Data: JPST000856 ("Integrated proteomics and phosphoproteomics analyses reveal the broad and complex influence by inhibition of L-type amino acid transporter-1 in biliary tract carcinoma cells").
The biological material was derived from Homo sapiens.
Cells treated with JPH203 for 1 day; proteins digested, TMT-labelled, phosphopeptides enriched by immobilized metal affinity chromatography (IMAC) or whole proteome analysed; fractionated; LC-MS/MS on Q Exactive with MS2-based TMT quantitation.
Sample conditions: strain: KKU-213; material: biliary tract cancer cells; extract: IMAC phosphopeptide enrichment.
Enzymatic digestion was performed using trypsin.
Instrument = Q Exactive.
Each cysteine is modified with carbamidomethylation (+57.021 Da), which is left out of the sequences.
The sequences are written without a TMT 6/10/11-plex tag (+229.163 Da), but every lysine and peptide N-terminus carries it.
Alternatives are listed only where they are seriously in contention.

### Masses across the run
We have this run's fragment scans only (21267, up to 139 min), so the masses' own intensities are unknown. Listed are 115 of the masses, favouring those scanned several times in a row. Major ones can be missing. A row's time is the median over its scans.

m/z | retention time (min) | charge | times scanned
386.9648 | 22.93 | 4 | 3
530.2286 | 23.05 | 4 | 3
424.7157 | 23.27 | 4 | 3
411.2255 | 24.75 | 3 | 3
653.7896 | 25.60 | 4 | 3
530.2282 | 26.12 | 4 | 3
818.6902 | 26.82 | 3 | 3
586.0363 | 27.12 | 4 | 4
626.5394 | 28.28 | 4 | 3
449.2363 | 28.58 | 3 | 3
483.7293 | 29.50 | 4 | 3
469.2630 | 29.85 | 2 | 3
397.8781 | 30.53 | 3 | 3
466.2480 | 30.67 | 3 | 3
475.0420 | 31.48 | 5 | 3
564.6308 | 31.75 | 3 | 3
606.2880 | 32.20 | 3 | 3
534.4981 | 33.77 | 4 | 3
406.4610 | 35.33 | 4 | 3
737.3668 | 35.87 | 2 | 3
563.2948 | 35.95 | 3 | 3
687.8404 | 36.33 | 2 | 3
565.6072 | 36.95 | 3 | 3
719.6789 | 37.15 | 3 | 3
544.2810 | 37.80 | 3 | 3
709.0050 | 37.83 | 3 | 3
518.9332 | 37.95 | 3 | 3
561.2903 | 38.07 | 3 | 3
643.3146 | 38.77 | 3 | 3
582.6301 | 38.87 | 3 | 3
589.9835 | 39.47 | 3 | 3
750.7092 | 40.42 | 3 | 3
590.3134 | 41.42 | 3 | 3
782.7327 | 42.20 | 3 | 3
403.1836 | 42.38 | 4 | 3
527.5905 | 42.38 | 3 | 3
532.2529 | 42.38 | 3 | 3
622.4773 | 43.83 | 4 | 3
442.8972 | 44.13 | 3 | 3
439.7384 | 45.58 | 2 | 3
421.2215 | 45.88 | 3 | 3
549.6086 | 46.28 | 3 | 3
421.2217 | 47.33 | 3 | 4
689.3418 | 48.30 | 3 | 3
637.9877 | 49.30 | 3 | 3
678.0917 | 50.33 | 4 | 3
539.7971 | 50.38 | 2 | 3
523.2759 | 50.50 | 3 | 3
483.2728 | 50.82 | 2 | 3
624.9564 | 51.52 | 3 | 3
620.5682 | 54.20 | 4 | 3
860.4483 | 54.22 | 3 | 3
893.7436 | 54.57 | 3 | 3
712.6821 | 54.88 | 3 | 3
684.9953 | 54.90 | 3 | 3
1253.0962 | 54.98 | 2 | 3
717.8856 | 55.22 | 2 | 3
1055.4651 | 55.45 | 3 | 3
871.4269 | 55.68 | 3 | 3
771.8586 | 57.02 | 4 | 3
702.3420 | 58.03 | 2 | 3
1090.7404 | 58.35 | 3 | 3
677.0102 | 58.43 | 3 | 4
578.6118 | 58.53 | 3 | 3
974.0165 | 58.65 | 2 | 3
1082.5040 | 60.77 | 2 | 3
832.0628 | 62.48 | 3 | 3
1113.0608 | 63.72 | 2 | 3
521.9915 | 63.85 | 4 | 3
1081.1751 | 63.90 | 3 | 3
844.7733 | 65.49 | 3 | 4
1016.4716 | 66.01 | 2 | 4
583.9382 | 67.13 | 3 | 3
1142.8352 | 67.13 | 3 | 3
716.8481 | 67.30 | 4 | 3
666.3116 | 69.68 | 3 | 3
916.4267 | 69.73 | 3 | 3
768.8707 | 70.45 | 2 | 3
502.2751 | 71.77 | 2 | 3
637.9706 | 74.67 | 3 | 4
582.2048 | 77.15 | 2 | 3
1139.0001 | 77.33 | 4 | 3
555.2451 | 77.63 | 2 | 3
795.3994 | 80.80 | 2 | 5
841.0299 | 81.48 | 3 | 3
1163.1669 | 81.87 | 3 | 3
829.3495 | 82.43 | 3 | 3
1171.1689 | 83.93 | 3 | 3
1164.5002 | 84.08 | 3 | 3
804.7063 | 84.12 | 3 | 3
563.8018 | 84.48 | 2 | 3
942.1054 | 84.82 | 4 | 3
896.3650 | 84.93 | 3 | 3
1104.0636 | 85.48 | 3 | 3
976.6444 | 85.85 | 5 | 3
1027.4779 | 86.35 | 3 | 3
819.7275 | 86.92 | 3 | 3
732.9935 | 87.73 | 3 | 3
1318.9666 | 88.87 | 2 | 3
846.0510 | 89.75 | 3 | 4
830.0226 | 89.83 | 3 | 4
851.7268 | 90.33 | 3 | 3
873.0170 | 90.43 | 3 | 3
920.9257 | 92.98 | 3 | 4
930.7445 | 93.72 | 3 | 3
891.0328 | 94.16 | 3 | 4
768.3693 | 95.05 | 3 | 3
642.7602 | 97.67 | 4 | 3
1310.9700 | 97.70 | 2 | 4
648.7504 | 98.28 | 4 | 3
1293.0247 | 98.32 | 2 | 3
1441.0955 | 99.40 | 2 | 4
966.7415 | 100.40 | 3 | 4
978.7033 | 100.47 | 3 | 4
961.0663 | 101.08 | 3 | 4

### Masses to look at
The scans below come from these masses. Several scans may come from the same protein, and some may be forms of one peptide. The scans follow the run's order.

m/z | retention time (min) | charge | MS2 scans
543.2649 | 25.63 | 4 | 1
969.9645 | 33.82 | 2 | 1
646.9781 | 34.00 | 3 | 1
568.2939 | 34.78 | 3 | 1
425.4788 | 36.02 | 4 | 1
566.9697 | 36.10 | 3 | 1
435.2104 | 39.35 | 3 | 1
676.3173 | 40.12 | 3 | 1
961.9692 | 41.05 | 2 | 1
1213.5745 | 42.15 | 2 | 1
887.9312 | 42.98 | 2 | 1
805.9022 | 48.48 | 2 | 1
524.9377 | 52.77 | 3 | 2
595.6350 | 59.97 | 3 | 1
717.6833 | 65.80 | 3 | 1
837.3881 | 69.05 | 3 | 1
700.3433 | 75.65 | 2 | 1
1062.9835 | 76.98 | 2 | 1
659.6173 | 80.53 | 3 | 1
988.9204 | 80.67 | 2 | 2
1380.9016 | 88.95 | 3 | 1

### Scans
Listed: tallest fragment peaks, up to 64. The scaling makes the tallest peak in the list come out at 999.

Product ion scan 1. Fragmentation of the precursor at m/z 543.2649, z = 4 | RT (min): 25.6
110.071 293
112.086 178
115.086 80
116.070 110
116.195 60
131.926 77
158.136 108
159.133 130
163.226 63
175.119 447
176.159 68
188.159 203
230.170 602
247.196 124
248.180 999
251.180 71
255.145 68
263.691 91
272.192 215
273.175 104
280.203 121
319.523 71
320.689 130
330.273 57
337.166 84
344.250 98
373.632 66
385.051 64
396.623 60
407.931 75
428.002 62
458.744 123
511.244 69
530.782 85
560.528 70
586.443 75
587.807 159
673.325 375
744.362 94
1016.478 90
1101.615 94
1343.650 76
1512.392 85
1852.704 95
Interpretation: no confident match

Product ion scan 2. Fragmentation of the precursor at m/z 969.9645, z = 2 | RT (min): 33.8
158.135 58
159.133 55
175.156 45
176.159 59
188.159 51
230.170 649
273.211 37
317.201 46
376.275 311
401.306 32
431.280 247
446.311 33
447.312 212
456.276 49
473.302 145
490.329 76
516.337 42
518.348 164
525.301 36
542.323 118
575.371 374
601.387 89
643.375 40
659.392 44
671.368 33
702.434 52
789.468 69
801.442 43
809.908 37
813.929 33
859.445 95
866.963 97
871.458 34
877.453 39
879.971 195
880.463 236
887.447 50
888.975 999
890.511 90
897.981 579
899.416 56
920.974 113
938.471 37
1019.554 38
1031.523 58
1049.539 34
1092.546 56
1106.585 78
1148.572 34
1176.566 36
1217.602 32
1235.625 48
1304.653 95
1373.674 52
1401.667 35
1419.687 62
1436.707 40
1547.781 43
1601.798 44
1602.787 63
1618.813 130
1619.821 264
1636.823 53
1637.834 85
Interpretation: SRS[+79.9663]ESETSTM[+15.9949]AAK
Certainty: 0.50
Next best: SRSES[+79.9663]ETSTM[+15.9949]AAK (0.25); SRSESETS[+79.9663]TM[+15.9949]AAK (0.10); SRSESET[+79.9663]STM[+15.9949]AAK (0.10)
The site of the modification is ambiguous.
What each peak is for the first candidate: y1 at 376.275, y2 at 447.312, y3 at 518.348, b1 at 317.201, b2 at 473.302, y4-CH4SO at 601.387, y5-CH4SO at 702.434, y6-CH4SO at 789.468, y7-CH4SO at 890.511, y8-CH4SO at 1019.554, y9-CH4SO at 1106.585, y10-CH4SO at 1235.625, b2-NH3 at 456.276, b3-H3PO4 at 542.323, b4-H3PO4 at 671.368, b6-H3PO4 at 887.447, b9-H3PO4 at 1176.566, precursor-H3PO4++ at 920.974, whole tag at 230.170

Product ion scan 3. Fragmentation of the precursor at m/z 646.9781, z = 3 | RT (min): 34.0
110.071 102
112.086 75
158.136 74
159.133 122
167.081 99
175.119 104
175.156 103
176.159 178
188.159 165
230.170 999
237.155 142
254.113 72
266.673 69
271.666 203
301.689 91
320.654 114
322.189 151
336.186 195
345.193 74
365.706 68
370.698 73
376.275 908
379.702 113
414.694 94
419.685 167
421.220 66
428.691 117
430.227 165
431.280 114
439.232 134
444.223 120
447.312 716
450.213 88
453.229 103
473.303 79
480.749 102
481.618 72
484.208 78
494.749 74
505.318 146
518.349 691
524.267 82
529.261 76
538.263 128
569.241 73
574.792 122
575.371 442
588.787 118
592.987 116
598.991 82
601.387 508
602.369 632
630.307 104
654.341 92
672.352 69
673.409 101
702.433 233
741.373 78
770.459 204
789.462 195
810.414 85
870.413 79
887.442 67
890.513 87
Interpretation: SRS[+79.9663]ESETSTM[+15.9949]AAK
Certainty: 0.95
Next best: none
What each peak is: y1 at 376.275, y2 at 447.312, y3 at 518.349, b2 at 473.303, b2++ at 237.155, b3++ at 320.654, b5++ at 428.691, y4-CH4SO at 601.387, y5-CH4SO at 702.433, y6-CH4SO at 789.462, y7-CH4SO at 890.513, b3-H3PO4++ at 271.666, b4-H3PO4++ at 336.186, b5-H3PO4++ at 379.702, b5-H2O++ at 419.685, b6-H3PO4 at 887.442, b6-H3PO4++ at 444.223, b6-H2O++ at 484.208, b7-H3PO4++ at 494.749, b8-H3PO4++ at 538.263, b9-H3PO4++ at 588.787, imm. R-NH3 at 112.086, whole tag at 230.170

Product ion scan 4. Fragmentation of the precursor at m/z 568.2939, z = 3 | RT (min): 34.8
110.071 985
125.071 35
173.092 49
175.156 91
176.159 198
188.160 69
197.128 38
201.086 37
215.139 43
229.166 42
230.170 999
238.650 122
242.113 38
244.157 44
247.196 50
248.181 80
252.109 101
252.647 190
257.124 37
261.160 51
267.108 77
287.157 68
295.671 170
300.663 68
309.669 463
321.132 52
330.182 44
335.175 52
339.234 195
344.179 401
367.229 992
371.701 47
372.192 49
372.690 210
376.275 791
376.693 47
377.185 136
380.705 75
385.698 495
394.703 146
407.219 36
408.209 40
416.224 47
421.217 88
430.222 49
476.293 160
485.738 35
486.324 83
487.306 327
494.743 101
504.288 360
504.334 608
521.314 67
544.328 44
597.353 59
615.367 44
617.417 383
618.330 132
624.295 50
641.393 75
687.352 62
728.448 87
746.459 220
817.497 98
Interpretation: HHNS[+79.9663]TAELQK
Certainty: 0.95
Next best: none
What each peak is: y1 at 376.275, y2 at 504.334, y3 at 617.417, y4 at 746.459, y5 at 817.497, b1 at 367.229, b2 at 504.288, b2++ at 252.647, b3 at 618.330, b3++ at 309.669, y2-H2O at 486.324, y2-NH3 at 487.306, y2-NH3++ at 244.157, y4-H2O at 728.448, b3-H2O++ at 300.663, b4-H3PO4 at 687.352, b4-H3PO4++ at 344.179, b5-H3PO4++ at 394.703, b6-H3PO4++ at 430.222, b7-H3PO4++ at 494.743, a1 at 339.234, a2 at 476.293, internal TA at 173.092, internal AE at 201.086, internal HN at 252.109, imm. H at 110.071, whole tag at 230.170

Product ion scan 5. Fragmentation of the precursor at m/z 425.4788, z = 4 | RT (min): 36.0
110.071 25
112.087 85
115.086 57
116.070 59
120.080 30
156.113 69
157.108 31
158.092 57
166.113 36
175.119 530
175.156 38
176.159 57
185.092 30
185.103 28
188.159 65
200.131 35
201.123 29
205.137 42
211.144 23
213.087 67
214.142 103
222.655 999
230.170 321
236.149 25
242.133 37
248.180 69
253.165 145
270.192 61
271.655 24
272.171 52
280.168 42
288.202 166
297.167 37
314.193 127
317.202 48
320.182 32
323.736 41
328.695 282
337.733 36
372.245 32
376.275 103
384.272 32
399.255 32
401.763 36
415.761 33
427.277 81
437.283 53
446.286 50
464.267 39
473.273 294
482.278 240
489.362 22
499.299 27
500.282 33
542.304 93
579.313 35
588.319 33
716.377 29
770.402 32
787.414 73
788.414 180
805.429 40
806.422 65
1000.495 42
Interpretation: SKS[+79.9663]SDPDLRR
Certainty: 0.75
Next best: SKSS[+79.9663]DPDLRR (0.25)
The site of the modification is ambiguous.
What each peak is for the first candidate: y1 at 175.119, y2++ at 166.113, y3++ at 222.655, y4++ at 280.168, y5++ at 328.695, b1 at 317.202, b2++ at 337.733, y1-H2O at 157.108, y1-NH3 at 158.092, y2-NH3 at 314.193, y3-NH3 at 427.277, y3-NH3++ at 214.142, y4-NH3 at 542.304, y4-NH3++ at 271.655, y5-NH3++ at 320.182, b3-H3PO4++ at 372.245, b4-H3PO4++ at 415.761, b5-H3PO4++ at 473.273, b7-H3PO4++ at 579.313, internal DP-CO at 185.092, internal DP at 213.087, internal LR at 270.192, imm. R-NH3 at 112.087, whole tag at 230.170

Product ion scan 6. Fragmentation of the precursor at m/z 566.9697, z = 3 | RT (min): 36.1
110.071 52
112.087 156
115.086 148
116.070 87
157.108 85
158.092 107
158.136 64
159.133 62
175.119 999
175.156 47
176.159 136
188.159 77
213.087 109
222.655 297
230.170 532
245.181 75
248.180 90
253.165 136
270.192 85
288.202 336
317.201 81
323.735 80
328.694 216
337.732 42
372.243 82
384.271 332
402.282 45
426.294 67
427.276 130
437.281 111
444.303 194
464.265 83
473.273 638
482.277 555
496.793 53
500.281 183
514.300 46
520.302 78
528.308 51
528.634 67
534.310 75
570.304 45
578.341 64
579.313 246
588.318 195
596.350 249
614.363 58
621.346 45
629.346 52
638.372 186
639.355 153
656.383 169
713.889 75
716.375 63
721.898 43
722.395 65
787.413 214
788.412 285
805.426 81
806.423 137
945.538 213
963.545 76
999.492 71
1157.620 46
Interpretation: SKS[+79.9663]SDPDLRR
Certainty: 0.80
Next best: SKSS[+79.9663]DPDLRR (0.20)
The site of the modification is ambiguous.
What each peak is for the first candidate: y1 at 175.119, y3 at 444.303, y3++ at 222.655, y5 at 656.383, y5++ at 328.694, b1 at 317.201, b2++ at 337.732, y1-H2O at 157.108, y1-NH3 at 158.092, y3-H2O at 426.294, y3-NH3 at 427.276, y5-H2O at 638.372, y5-NH3 at 639.355, b3-H3PO4++ at 372.243, b5-H3PO4 at 945.538, b5-H3PO4++ at 473.273, b7-H3PO4 at 1157.620, b7-H3PO4++ at 579.313, precursor-H3PO4+++ at 534.310, imm. R-NH3 at 112.087, whole tag at 230.170

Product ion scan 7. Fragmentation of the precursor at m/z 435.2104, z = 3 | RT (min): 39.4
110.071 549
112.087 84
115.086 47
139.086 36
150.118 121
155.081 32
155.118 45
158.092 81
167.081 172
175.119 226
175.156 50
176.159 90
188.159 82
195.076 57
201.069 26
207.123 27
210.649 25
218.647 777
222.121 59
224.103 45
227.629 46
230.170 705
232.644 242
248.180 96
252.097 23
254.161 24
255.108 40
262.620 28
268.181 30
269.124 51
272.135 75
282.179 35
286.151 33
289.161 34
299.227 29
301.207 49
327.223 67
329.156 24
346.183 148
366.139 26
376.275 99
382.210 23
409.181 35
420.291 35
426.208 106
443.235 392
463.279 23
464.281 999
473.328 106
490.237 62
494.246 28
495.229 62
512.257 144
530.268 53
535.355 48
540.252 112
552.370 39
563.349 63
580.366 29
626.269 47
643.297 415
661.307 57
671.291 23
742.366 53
Interpretation: PHVMS[+79.9663]PGNR
Certainty: 0.99
Next best: none
What each peak is: y1 at 175.119, y2 at 289.161, y3 at 346.183, y4 at 443.235, y4++ at 222.121, b1 at 327.223, b2 at 464.281, b2++ at 232.644, b3 at 563.349, b3++ at 282.179, y1-NH3 at 158.092, y2-NH3 at 272.135, y3-NH3 at 329.156, y4-NH3 at 426.208, y5-H3PO4 at 512.257, y6-H3PO4 at 643.297, y7-H3PO4 at 742.366, b5-H3PO4++ at 382.210, a1 at 299.227, a3 at 535.355, internal PG at 155.081, internal PGN at 269.124, imm. H at 110.071, imm. R-NH3 at 112.087, whole tag at 230.170

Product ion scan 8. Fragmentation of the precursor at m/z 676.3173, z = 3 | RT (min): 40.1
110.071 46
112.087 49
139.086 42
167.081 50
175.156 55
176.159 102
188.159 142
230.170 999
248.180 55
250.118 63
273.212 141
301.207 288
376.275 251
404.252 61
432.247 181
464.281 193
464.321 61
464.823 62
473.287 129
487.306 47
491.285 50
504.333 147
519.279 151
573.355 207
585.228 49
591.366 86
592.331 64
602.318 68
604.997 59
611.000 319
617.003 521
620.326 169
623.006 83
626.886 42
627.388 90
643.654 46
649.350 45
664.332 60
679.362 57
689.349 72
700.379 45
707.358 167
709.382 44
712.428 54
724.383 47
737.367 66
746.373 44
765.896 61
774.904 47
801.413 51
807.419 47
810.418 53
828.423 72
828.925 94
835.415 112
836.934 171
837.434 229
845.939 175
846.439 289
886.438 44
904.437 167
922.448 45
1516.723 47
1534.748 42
Interpretation: AMSTSQS[+79.9663]PT[+79.9663]RSQK
Certainty: 0.65
Next best: AMSTSQS[+79.9663]PTRS[+79.9663]QK (0.30)
The site of the modification is ambiguous.
What each peak is for the first candidate: y1 at 376.275, y2 at 504.333, y3 at 591.366, b1 at 301.207, b2 at 432.247, b3 at 519.279, b4 at 620.326, b5 at 707.358, b6 at 835.415, y2-NH3 at 487.306, y3-H2O at 573.355, y6-H3PO4++ at 464.281, b4-H2O at 602.318, b5-H2O at 689.349, b7-H3PO4 at 904.437, a1 at 273.212, a2 at 404.252, a3 at 491.285, a4 at 592.331, a5 at 679.362, a6 at 807.419, precursor-H3PO4+++ at 643.654, imm. R-NH3 at 112.087, whole tag at 230.170

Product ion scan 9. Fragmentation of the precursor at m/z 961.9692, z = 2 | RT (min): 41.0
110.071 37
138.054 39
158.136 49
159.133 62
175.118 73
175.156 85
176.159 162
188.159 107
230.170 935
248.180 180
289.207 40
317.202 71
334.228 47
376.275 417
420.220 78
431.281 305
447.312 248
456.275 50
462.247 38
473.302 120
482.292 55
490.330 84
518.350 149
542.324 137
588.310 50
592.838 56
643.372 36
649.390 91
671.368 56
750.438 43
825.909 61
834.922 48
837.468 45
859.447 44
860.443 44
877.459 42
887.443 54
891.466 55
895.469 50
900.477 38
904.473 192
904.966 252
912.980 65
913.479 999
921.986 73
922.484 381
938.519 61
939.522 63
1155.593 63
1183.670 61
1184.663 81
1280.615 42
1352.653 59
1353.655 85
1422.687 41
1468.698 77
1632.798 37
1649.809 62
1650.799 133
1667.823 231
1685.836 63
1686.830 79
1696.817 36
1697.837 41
Relative to scan 3, the neutral mass is about 15.99 Da lighter. The peaks in common include scan 3's b2, y1, y2 and y3.
Interpretation: SRS[+79.9663]ESETSTMAAK
Certainty: 0.75
Next best: SRSES[+79.9663]ETSTMAAK (0.25)
The site of the modification is ambiguous.
What each peak is for the first candidate: y1 at 376.275, y2 at 447.312, y3 at 518.350, y4 at 649.390, y5 at 750.438, y6 at 837.468, y7 at 938.519, b1 at 317.202, b2 at 473.302, y11-H3PO4 at 1352.653, b2-NH3 at 456.275, b3-H3PO4 at 542.324, b4-H3PO4 at 671.368, b6-H3PO4 at 887.443, a1 at 289.207, precursor-H3PO4++ at 912.980, whole tag at 230.170, y7 isotope at 939.522, y11-H3PO4 isotope at 1353.655

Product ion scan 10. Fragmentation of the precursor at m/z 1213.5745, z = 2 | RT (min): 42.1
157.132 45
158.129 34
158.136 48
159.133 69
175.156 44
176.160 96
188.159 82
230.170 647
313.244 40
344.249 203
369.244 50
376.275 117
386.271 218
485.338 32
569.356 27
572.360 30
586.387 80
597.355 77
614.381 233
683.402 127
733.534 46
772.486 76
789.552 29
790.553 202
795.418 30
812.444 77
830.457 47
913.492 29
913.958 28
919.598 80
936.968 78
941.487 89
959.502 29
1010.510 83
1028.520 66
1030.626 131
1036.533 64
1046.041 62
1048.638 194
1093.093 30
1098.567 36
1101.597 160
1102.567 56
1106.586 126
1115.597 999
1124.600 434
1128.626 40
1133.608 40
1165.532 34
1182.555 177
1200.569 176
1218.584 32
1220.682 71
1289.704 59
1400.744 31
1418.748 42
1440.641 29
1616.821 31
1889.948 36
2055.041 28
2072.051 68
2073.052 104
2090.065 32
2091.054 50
Interpretation: RVES[+79.9663]EES[+79.9663]GDEEGKK
Certainty: 0.99
Next best: none
What each peak is: y1 at 376.275, y2 at 733.534, y3 at 790.553, y4 at 919.598, y5 at 1048.638, y7 at 1220.682, b1 at 386.271, b2 at 485.338, b3 at 614.381, y5-H2O at 1030.626, y8-H3PO4 at 1289.704, y9-H3PO4 at 1418.748, b3-NH3 at 597.355, b4-H3PO4 at 683.402, b5-H3PO4 at 812.444, b6-H3PO4 at 941.487, a3 at 586.387, whole tag at 230.170

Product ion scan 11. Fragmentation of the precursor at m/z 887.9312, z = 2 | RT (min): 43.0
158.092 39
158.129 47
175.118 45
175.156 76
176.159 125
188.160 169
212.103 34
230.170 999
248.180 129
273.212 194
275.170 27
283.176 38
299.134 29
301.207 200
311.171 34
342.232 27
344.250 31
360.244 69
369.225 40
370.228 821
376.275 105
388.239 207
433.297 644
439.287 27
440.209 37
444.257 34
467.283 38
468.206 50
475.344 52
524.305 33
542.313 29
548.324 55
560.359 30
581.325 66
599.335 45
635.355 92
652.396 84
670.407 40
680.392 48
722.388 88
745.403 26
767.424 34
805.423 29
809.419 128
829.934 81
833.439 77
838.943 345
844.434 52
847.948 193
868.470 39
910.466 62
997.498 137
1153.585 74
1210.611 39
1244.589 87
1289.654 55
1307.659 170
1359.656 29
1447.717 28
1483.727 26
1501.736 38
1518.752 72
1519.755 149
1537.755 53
Interpretation: AS[+79.9663]PGGVSTSSSDGK
Certainty: 0.99
Next best: none
What each peak is: y1 at 376.275, y2 at 433.297, y3 at 548.324, y4 at 635.355, y5 at 722.388, y6 at 809.419, y7 at 910.466, y8 at 997.498, y10 at 1153.585, y11 at 1210.611, y12 at 1307.659, b1 at 301.207, b2 at 468.206, y12-H2O at 1289.654, b2-H3PO4 at 370.228, b3-H3PO4 at 467.283, b4-H3PO4 at 524.305, b5-H3PO4 at 581.325, b6-H3PO4 at 680.392, b7-H3PO4 at 767.424, b8-H3PO4 at 868.470, b12-H3PO4 at 1244.589, a1 at 273.212, a2 at 440.209, precursor-H3PO4++ at 838.943, internal PGG at 212.103, internal PGGV at 311.171, whole tag at 230.170

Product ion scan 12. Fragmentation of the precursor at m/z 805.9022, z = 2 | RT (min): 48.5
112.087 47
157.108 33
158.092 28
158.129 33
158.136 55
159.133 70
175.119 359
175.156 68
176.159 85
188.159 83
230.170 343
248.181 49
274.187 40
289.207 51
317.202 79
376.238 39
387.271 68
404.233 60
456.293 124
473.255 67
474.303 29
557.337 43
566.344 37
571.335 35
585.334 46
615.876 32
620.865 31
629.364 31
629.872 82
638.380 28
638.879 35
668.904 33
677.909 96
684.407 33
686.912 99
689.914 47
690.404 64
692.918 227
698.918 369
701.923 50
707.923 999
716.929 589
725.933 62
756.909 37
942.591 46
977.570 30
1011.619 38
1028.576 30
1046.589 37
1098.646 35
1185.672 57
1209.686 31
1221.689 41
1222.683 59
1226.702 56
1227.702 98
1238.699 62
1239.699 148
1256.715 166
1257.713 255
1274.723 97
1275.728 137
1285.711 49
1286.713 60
Interpretation: SSS[+79.9663]KES[+79.9663]LVR
Certainty: 0.95
Next best: none
What each peak is: y1 at 175.119, y2 at 274.187, y3 at 387.271, b1 at 317.202, b2 at 404.233, y1-H2O at 157.108, y1-NH3 at 158.092, y4-H3PO4 at 456.293, y5-H3PO4 at 585.334, y6-H3PO4 at 942.591, b3-H3PO4 at 473.255, a1 at 289.207, a2 at 376.238, precursor-H3PO4++ at 756.909, imm. R-NH3 at 112.087, whole tag at 230.170

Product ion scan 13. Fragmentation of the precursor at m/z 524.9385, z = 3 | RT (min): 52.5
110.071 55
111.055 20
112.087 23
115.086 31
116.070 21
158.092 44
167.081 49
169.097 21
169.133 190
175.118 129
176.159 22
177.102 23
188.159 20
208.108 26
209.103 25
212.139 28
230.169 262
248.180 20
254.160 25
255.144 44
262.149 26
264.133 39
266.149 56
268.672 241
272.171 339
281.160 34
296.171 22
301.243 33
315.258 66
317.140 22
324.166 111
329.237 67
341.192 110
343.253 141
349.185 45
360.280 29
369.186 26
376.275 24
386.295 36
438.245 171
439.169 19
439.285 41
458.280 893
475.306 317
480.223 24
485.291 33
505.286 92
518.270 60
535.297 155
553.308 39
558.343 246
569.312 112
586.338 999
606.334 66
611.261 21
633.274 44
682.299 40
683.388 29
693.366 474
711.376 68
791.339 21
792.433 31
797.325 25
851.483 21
Interpretation: LDQPVSAPPS[+79.9663]PR
Certainty: 0.99
Next best: none
What each peak is: y1 at 175.118, y2 at 272.171, y3 at 439.169, y5 at 633.274, y5++ at 317.140, y7 at 791.339, b1 at 343.253, b2 at 458.280, b3 at 586.338, b4 at 683.388, y1-NH3 at 158.092, y2-H2O at 254.160, y2-NH3 at 255.144, y3-H3PO4 at 341.192, y4-H3PO4 at 438.245, y5-H3PO4 at 535.297, y6-H3PO4 at 606.334, y7-H3PO4 at 693.366, y8-H3PO4 at 792.433, b3-NH3 at 569.312, b6-H2O at 851.483, a1 at 315.258, a3 at 558.343, internal AP at 169.097, internal APP at 266.149, imm. R-NH3 at 112.087, whole tag at 230.169

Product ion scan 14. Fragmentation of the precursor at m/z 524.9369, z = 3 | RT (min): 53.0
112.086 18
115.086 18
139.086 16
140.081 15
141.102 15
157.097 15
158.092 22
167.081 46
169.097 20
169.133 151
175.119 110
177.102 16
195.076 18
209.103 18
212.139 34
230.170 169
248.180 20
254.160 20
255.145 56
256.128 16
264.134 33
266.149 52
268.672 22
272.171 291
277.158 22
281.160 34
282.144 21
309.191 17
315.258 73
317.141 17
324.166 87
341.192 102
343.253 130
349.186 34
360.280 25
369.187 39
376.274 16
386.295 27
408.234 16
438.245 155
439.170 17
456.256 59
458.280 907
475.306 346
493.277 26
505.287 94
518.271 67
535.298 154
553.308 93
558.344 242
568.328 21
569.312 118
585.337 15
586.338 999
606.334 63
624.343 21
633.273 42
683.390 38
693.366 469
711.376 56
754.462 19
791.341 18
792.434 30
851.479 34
Same precursor as scan 13. The peaks in common include that scan's b3, b4, y1, y2, y3, y5, y5++ and y7.
Interpretation: LDQPVSAPPS[+79.9663]PR
Certainty: 0.98
Next best: none
What each peak is: y1 at 175.119, y2 at 272.171, y3 at 439.170, y5 at 633.273, y5++ at 317.141, y7 at 791.341, b1 at 343.253, b2 at 458.280, b3 at 586.338, b4 at 683.390, y1-NH3 at 158.092, y2-H2O at 254.160, y2-NH3 at 255.145, y3-H3PO4 at 341.192, y4-H3PO4 at 438.245, y5-H3PO4 at 535.298, y6-H3PO4 at 606.334, y7-H3PO4 at 693.366, y8-H3PO4 at 792.434, b3-H2O at 568.328, b3-NH3 at 569.312, b6-H2O at 851.479, a1 at 315.258, a3 at 558.344, internal AP-CO at 141.102, internal AP at 169.097, internal SAP at 256.128, internal APP at 266.149, imm. R-NH3 at 112.086, whole tag at 230.170

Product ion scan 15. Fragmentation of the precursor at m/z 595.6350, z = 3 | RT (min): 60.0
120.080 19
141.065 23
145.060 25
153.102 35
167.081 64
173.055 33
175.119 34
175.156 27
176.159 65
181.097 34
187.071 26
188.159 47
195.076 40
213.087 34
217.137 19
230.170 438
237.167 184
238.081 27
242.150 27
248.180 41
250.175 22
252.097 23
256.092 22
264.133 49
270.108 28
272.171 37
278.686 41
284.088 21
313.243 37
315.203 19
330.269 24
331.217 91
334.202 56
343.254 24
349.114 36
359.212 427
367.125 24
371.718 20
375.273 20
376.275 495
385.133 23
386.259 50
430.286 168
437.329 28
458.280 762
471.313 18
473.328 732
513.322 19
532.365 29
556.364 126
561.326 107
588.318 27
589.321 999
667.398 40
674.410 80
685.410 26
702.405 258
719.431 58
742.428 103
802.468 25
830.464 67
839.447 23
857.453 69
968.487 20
Interpretation: unidentified

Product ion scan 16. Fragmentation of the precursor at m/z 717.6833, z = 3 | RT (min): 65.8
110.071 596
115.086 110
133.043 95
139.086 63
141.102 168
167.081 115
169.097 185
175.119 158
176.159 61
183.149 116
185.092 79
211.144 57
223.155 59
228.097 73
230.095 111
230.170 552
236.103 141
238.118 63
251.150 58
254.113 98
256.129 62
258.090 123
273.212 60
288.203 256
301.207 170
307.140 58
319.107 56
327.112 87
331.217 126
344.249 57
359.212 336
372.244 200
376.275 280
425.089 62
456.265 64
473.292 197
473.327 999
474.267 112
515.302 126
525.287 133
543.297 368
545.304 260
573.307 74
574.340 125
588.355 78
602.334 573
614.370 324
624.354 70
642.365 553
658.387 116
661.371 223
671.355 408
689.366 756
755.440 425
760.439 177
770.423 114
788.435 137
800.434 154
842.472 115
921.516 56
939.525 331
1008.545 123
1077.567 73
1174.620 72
Interpretation: AATESVPCS[+79.9663]PSPLAGEIR
Certainty: 0.99
Next best: none
What each peak is: y1 at 175.119, y2 at 288.203, y4 at 474.267, y5 at 545.304, y6 at 658.387, y7 at 755.440, y8 at 842.472, y9 at 939.525, b1 at 301.207, b2 at 372.244, b3 at 473.292, b4 at 602.334, b5 at 689.366, b6 at 788.435, y9-H2O at 921.516, y10-H3PO4 at 1008.545, b5-H2O at 671.355, b6-H2O at 770.423, a1 at 273.212, a2 at 344.249, a4 at 574.340, a5 at 661.371, a6 at 760.439, internal PCS[+79.9663] at 425.089, imm. C(cam) at 133.043, whole tag at 230.170

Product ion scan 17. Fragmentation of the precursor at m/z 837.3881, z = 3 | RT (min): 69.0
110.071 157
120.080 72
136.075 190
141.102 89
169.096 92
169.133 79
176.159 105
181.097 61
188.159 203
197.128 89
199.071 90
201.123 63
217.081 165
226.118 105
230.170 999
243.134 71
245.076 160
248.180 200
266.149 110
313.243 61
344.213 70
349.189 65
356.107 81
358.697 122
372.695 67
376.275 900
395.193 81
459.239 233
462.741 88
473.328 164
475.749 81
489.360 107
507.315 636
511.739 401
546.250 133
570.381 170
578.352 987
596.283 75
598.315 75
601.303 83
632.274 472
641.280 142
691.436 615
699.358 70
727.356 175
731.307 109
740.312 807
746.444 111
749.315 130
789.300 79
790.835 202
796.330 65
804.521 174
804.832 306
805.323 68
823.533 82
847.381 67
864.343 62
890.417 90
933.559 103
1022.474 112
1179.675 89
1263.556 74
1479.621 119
Interpretation: NDREYDS[+79.9663]GDTDEIIAMK
Certainty: 0.98
Next best: none
What each peak is: y1 at 376.275, y2 at 507.315, y3 at 578.352, y4 at 691.436, y5 at 804.521, y6 at 933.559, b1 at 344.213, b2 at 459.239, b4++ at 372.695, b6 at 1022.474, b6++ at 511.739, b11++ at 789.300, b3-NH3 at 598.315, b4-NH3 at 727.356, b5-NH3 at 890.417, b7-H3PO4++ at 546.250, b9-H3PO4++ at 632.274, b11-H3PO4 at 1479.621, b11-H3PO4++ at 740.312, b12-H3PO4++ at 804.832, internal DT-H2O at 199.071, internal DT at 217.081, internal EI at 243.134, internal DE at 245.076, imm. Y at 136.075, whole tag at 230.170

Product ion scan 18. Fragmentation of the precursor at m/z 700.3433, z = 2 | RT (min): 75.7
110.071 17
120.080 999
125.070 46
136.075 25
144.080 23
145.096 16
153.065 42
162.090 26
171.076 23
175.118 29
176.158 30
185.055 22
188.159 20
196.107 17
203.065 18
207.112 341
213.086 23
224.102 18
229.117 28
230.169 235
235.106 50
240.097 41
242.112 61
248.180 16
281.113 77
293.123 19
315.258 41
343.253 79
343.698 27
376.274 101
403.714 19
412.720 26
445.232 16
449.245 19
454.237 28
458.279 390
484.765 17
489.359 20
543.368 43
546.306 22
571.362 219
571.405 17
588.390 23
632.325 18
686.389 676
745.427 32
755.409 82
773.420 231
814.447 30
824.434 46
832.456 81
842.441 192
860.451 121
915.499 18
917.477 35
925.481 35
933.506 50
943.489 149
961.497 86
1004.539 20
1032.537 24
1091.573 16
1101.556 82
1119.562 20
Interpretation: LDLDSSTASFD
Certainty: 0.99
Next best: none
What each peak is: y2 at 281.113, b1 at 343.253, b2 at 458.279, b3 at 571.362, b4 at 686.389, b5 at 773.420, b6 at 860.451, b7 at 961.497, b8 at 1032.537, b9 at 1119.562, b5-H2O at 755.409, b6-H2O at 842.441, b7-H2O at 943.489, b9-H2O at 1101.556, a1 at 315.258, a3 at 543.368, a5 at 745.427, a6 at 832.456, a7 at 933.506, a8 at 1004.539, a9 at 1091.573, internal DS-H2O at 185.055, internal DS at 203.065, internal SF-CO at 207.112, internal DL at 229.117, internal SF at 235.106, imm. F at 120.080, whole tag at 230.169

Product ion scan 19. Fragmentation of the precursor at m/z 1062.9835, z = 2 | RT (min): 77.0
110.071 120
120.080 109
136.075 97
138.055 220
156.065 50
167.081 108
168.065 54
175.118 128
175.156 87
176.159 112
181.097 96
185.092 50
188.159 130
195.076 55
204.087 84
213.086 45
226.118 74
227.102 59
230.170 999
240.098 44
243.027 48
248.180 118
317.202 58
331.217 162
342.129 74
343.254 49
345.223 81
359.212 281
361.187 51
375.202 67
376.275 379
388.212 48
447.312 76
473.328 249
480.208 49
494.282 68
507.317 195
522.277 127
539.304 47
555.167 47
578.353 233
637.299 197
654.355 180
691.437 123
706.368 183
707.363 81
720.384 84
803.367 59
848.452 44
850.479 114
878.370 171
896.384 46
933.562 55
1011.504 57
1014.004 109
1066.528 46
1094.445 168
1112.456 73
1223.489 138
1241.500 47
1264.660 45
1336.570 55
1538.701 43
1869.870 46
Against scan 17, the neutral mass is about 385.19 Da lighter. Recurring here: that scan's y1, y2, y3, y4 and y6. Moved by the same mass: that scan's b6 to 637.299 (b3 here).
Interpretation: EYDS[+79.9663]GDTDEIIAMK
Certainty: 0.65
Next best: EYDSGDT[+79.9663]DEIIAMK (0.35)
The site of the modification is ambiguous.
What each peak is for the first candidate: y1 at 376.275, y2 at 507.317, y3 at 578.353, y4 at 691.437, y6 at 933.562, y9 at 1264.660, b1 at 359.212, b2 at 522.277, b3 at 637.299, b6-H3PO4 at 878.370, b8-H3PO4 at 1094.445, b9-H3PO4 at 1223.489, b10-H3PO4 at 1336.570, a1 at 331.217, a2 at 494.282, precursor-H3PO4++ at 1014.004, imm. Y at 136.075, whole tag at 230.170

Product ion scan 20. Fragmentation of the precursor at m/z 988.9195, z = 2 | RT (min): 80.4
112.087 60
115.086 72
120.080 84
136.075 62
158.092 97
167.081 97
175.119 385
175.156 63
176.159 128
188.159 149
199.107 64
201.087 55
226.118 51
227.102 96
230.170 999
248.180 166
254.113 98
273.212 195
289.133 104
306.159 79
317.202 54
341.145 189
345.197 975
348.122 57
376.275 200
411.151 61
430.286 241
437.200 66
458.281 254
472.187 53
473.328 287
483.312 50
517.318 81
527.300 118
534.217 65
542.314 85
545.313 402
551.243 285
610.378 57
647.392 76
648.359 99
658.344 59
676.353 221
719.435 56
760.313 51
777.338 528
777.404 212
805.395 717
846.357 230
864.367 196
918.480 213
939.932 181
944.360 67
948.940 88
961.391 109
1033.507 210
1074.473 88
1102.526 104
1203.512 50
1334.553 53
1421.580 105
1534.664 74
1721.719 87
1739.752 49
Interpretation: DISMEIDS[+79.9663]PENMMR
Certainty: 0.99
Next best: none
What each peak is: y1 at 175.119, y2 at 306.159, y3 at 437.200, y4 at 551.243, y6 at 777.338, b1 at 345.197, b2 at 458.281, b3 at 545.313, b4 at 676.353, b5 at 805.395, b6 at 918.480, b7 at 1033.507, y1-NH3 at 158.092, y2-NH3 at 289.133, y4-NH3 at 534.217, y6-NH3 at 760.313, y7-H3PO4 at 846.357, y8-H3PO4 at 961.391, y9-H3PO4 at 1074.473, y10-H3PO4 at 1203.512, y11-H3PO4 at 1334.553, y12-H3PO4 at 1421.580, y13-H3PO4 at 1534.664, b3-H2O at 527.300, b4-H2O at 658.344, b8-H3PO4 at 1102.526, a1 at 317.202, a2 at 430.286, a3 at 517.318, a4 at 648.359, a5 at 777.404, precursor-H3PO4++ at 939.932, internal PE-CO at 199.107, internal PE at 227.102, internal PEN at 341.145, internal SME at 348.122, internal PENM at 472.187, imm. R-NH3 at 112.087, whole tag at 230.170

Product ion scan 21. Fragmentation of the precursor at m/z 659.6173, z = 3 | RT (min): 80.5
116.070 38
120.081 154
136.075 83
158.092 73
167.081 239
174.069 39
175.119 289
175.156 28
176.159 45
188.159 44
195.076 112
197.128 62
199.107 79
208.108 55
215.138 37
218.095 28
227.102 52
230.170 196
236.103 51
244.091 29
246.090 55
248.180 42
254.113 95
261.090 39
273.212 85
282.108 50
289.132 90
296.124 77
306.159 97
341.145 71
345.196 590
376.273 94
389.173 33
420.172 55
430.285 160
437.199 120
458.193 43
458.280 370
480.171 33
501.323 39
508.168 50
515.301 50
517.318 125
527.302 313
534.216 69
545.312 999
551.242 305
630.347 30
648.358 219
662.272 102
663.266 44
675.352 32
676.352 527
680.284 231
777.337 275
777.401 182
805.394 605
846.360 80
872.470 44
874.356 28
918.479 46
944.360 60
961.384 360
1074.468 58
The same neutral mass as scan 20, in a different charge state and at about the same time. Recurring here: that scan's b4, b5, b6, y1, y2, y3, y4 and y6.
Interpretation: DISMEIDS[+79.9663]PENMMR
Certainty: 0.99
Next best: none
What each peak is: y1 at 175.119, y2 at 306.159, y3 at 437.199, y4 at 551.242, y5 at 680.284, y6 at 777.337, y6++ at 389.173, b1 at 345.196, b2 at 458.280, b3 at 545.312, b4 at 676.352, b5 at 805.394, b6 at 918.479, y1-NH3 at 158.092, y2-NH3 at 289.132, y3-NH3 at 420.172, y4-NH3 at 534.216, y5-H2O at 662.272, y7-H3PO4 at 846.360, y8-H3PO4 at 961.384, y9-H3PO4 at 1074.468, b3-H2O at 527.302, a2 at 430.285, a3 at 517.318, a4 at 648.358, a5 at 777.401, internal PE-CO at 199.107, internal NM-CO at 218.095, internal PE at 227.102, internal EN at 244.091, internal NM at 246.090, internal ME at 261.090, internal PEN at 341.145, whole tag at 230.170

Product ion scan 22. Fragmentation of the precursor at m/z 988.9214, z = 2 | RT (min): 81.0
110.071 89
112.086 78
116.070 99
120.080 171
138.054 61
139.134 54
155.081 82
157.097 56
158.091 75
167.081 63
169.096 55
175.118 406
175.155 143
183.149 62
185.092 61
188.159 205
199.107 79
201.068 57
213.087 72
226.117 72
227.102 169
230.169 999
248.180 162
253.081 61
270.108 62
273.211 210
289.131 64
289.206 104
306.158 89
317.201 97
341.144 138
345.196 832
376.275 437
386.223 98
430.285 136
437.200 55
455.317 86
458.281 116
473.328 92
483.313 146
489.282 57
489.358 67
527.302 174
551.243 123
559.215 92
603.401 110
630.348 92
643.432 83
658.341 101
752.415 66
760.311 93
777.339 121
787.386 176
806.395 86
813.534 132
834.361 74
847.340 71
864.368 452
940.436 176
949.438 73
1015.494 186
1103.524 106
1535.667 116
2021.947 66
Same neutral mass as scan 21, at another charge and at about the same time. A modification may sit on another residue here, which would move the fragments between the two sites. The peaks in common include scan 21's b1, b2, y1, y2, y3, y4 and y6.
Interpretation: DIS[+79.9663]MEIDSPENMMR
Certainty: 0.99
Next best: none
What each peak is: y1 at 175.118, y2 at 306.158, y3 at 437.200, y4 at 551.243, y6 at 777.339, y7 at 864.368, b1 at 345.196, b2 at 458.281, y1-NH3 at 158.091, y2-NH3 at 289.131, y6-NH3 at 760.311, y7-NH3 at 847.340, b3-H3PO4 at 527.302, b4-H3PO4 at 658.341, b5-H3PO4 at 787.386, b7-H3PO4 at 1015.494, a1 at 317.201, a2 at 430.285, internal PEN at 341.144, imm. R-NH3 at 112.086, whole tag at 230.169

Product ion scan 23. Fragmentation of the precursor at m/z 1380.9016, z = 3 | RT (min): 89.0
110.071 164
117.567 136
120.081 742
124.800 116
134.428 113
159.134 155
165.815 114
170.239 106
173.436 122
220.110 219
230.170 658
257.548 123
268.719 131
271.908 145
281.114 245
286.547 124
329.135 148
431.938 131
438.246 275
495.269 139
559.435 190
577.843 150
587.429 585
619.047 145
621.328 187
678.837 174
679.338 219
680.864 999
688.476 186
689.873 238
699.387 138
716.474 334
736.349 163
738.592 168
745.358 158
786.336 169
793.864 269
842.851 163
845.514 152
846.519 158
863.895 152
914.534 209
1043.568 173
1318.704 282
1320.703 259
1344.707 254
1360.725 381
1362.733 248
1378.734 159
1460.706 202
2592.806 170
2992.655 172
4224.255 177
Interpretation: not identified

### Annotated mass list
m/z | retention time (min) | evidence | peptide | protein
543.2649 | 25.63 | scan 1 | unknown | -
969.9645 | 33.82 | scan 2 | SRS[+79.9663]ESETSTM[+15.9949]AAK (site uncertain) | ARK2N
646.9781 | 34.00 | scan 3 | SRS[+79.9663]ESETSTM[+15.9949]AAK | ARK2N
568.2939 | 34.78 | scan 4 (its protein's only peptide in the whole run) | HHNS[+79.9663]TAELQK | ABCC1 (rests on one peptide)
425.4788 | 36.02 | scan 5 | SKS[+79.9663]SDPDLRR (site uncertain) | ZFC3H1
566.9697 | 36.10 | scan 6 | SKS[+79.9663]SDPDLRR (site uncertain) | ZFC3H1
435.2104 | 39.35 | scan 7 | PHVMS[+79.9663]PGNR | ATN1
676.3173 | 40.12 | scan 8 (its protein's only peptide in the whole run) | AMSTSQS[+79.9663]PT[+79.9663]RSQK (site uncertain) | ZKSCAN8 (rests on one peptide)
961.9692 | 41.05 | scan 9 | SRS[+79.9663]ESETSTMAAK (site uncertain) | ARK2N
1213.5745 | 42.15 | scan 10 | RVES[+79.9663]EES[+79.9663]GDEEGKK | PPP1R7
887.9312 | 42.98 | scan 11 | AS[+79.9663]PGGVSTSSSDGK | ATN1
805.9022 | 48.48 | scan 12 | SSS[+79.9663]KES[+79.9663]LVR | GOLGA4
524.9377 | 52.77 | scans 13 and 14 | LDQPVSAPPS[+79.9663]PR | CCDC6
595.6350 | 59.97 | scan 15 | unknown | -
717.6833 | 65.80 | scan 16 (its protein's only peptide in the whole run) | AATESVPCS[+79.9663]PSPLAGEIR | C19orf47 (rests on one peptide)
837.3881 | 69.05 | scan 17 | NDREYDS[+79.9663]GDTDEIIAMK | NOL8
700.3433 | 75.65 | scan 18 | LDLDSSTASFD | GOLGA4
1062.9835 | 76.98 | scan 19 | EYDS[+79.9663]GDTDEIIAMK (site uncertain) | NOL8
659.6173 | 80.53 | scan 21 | DISMEIDS[+79.9663]PENMMR | CCDC6
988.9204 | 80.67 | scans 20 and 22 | DISMEIDS[+79.9663]PENMMR | CCDC6
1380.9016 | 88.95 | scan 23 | unknown | -

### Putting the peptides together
- Scans 7 and 11: 2 peptides of Atrophin-1 (ATN1, P54259). These scans cover residues 33-46 and 892-900 of its 1190 residues.
- Scans 12 and 18: 2 peptides of Golgin subfamily A member 4 (GOLGA4, Q13439). These scans cover residues 87-95 and 105-115 of its 2230 residues.
- Scans 13, 14, 20, 21 and 22: 2 peptides of Coiled-coil domain-containing protein 6 (CCDC6, Q16204). These scans cover residues 235-260 of its 474 residues.
- Scans 17 and 19: 2 peptides of Nucleolar protein 8 (NOL8, Q76FK4). These scans cover residues 372-388 of its 1167 residues.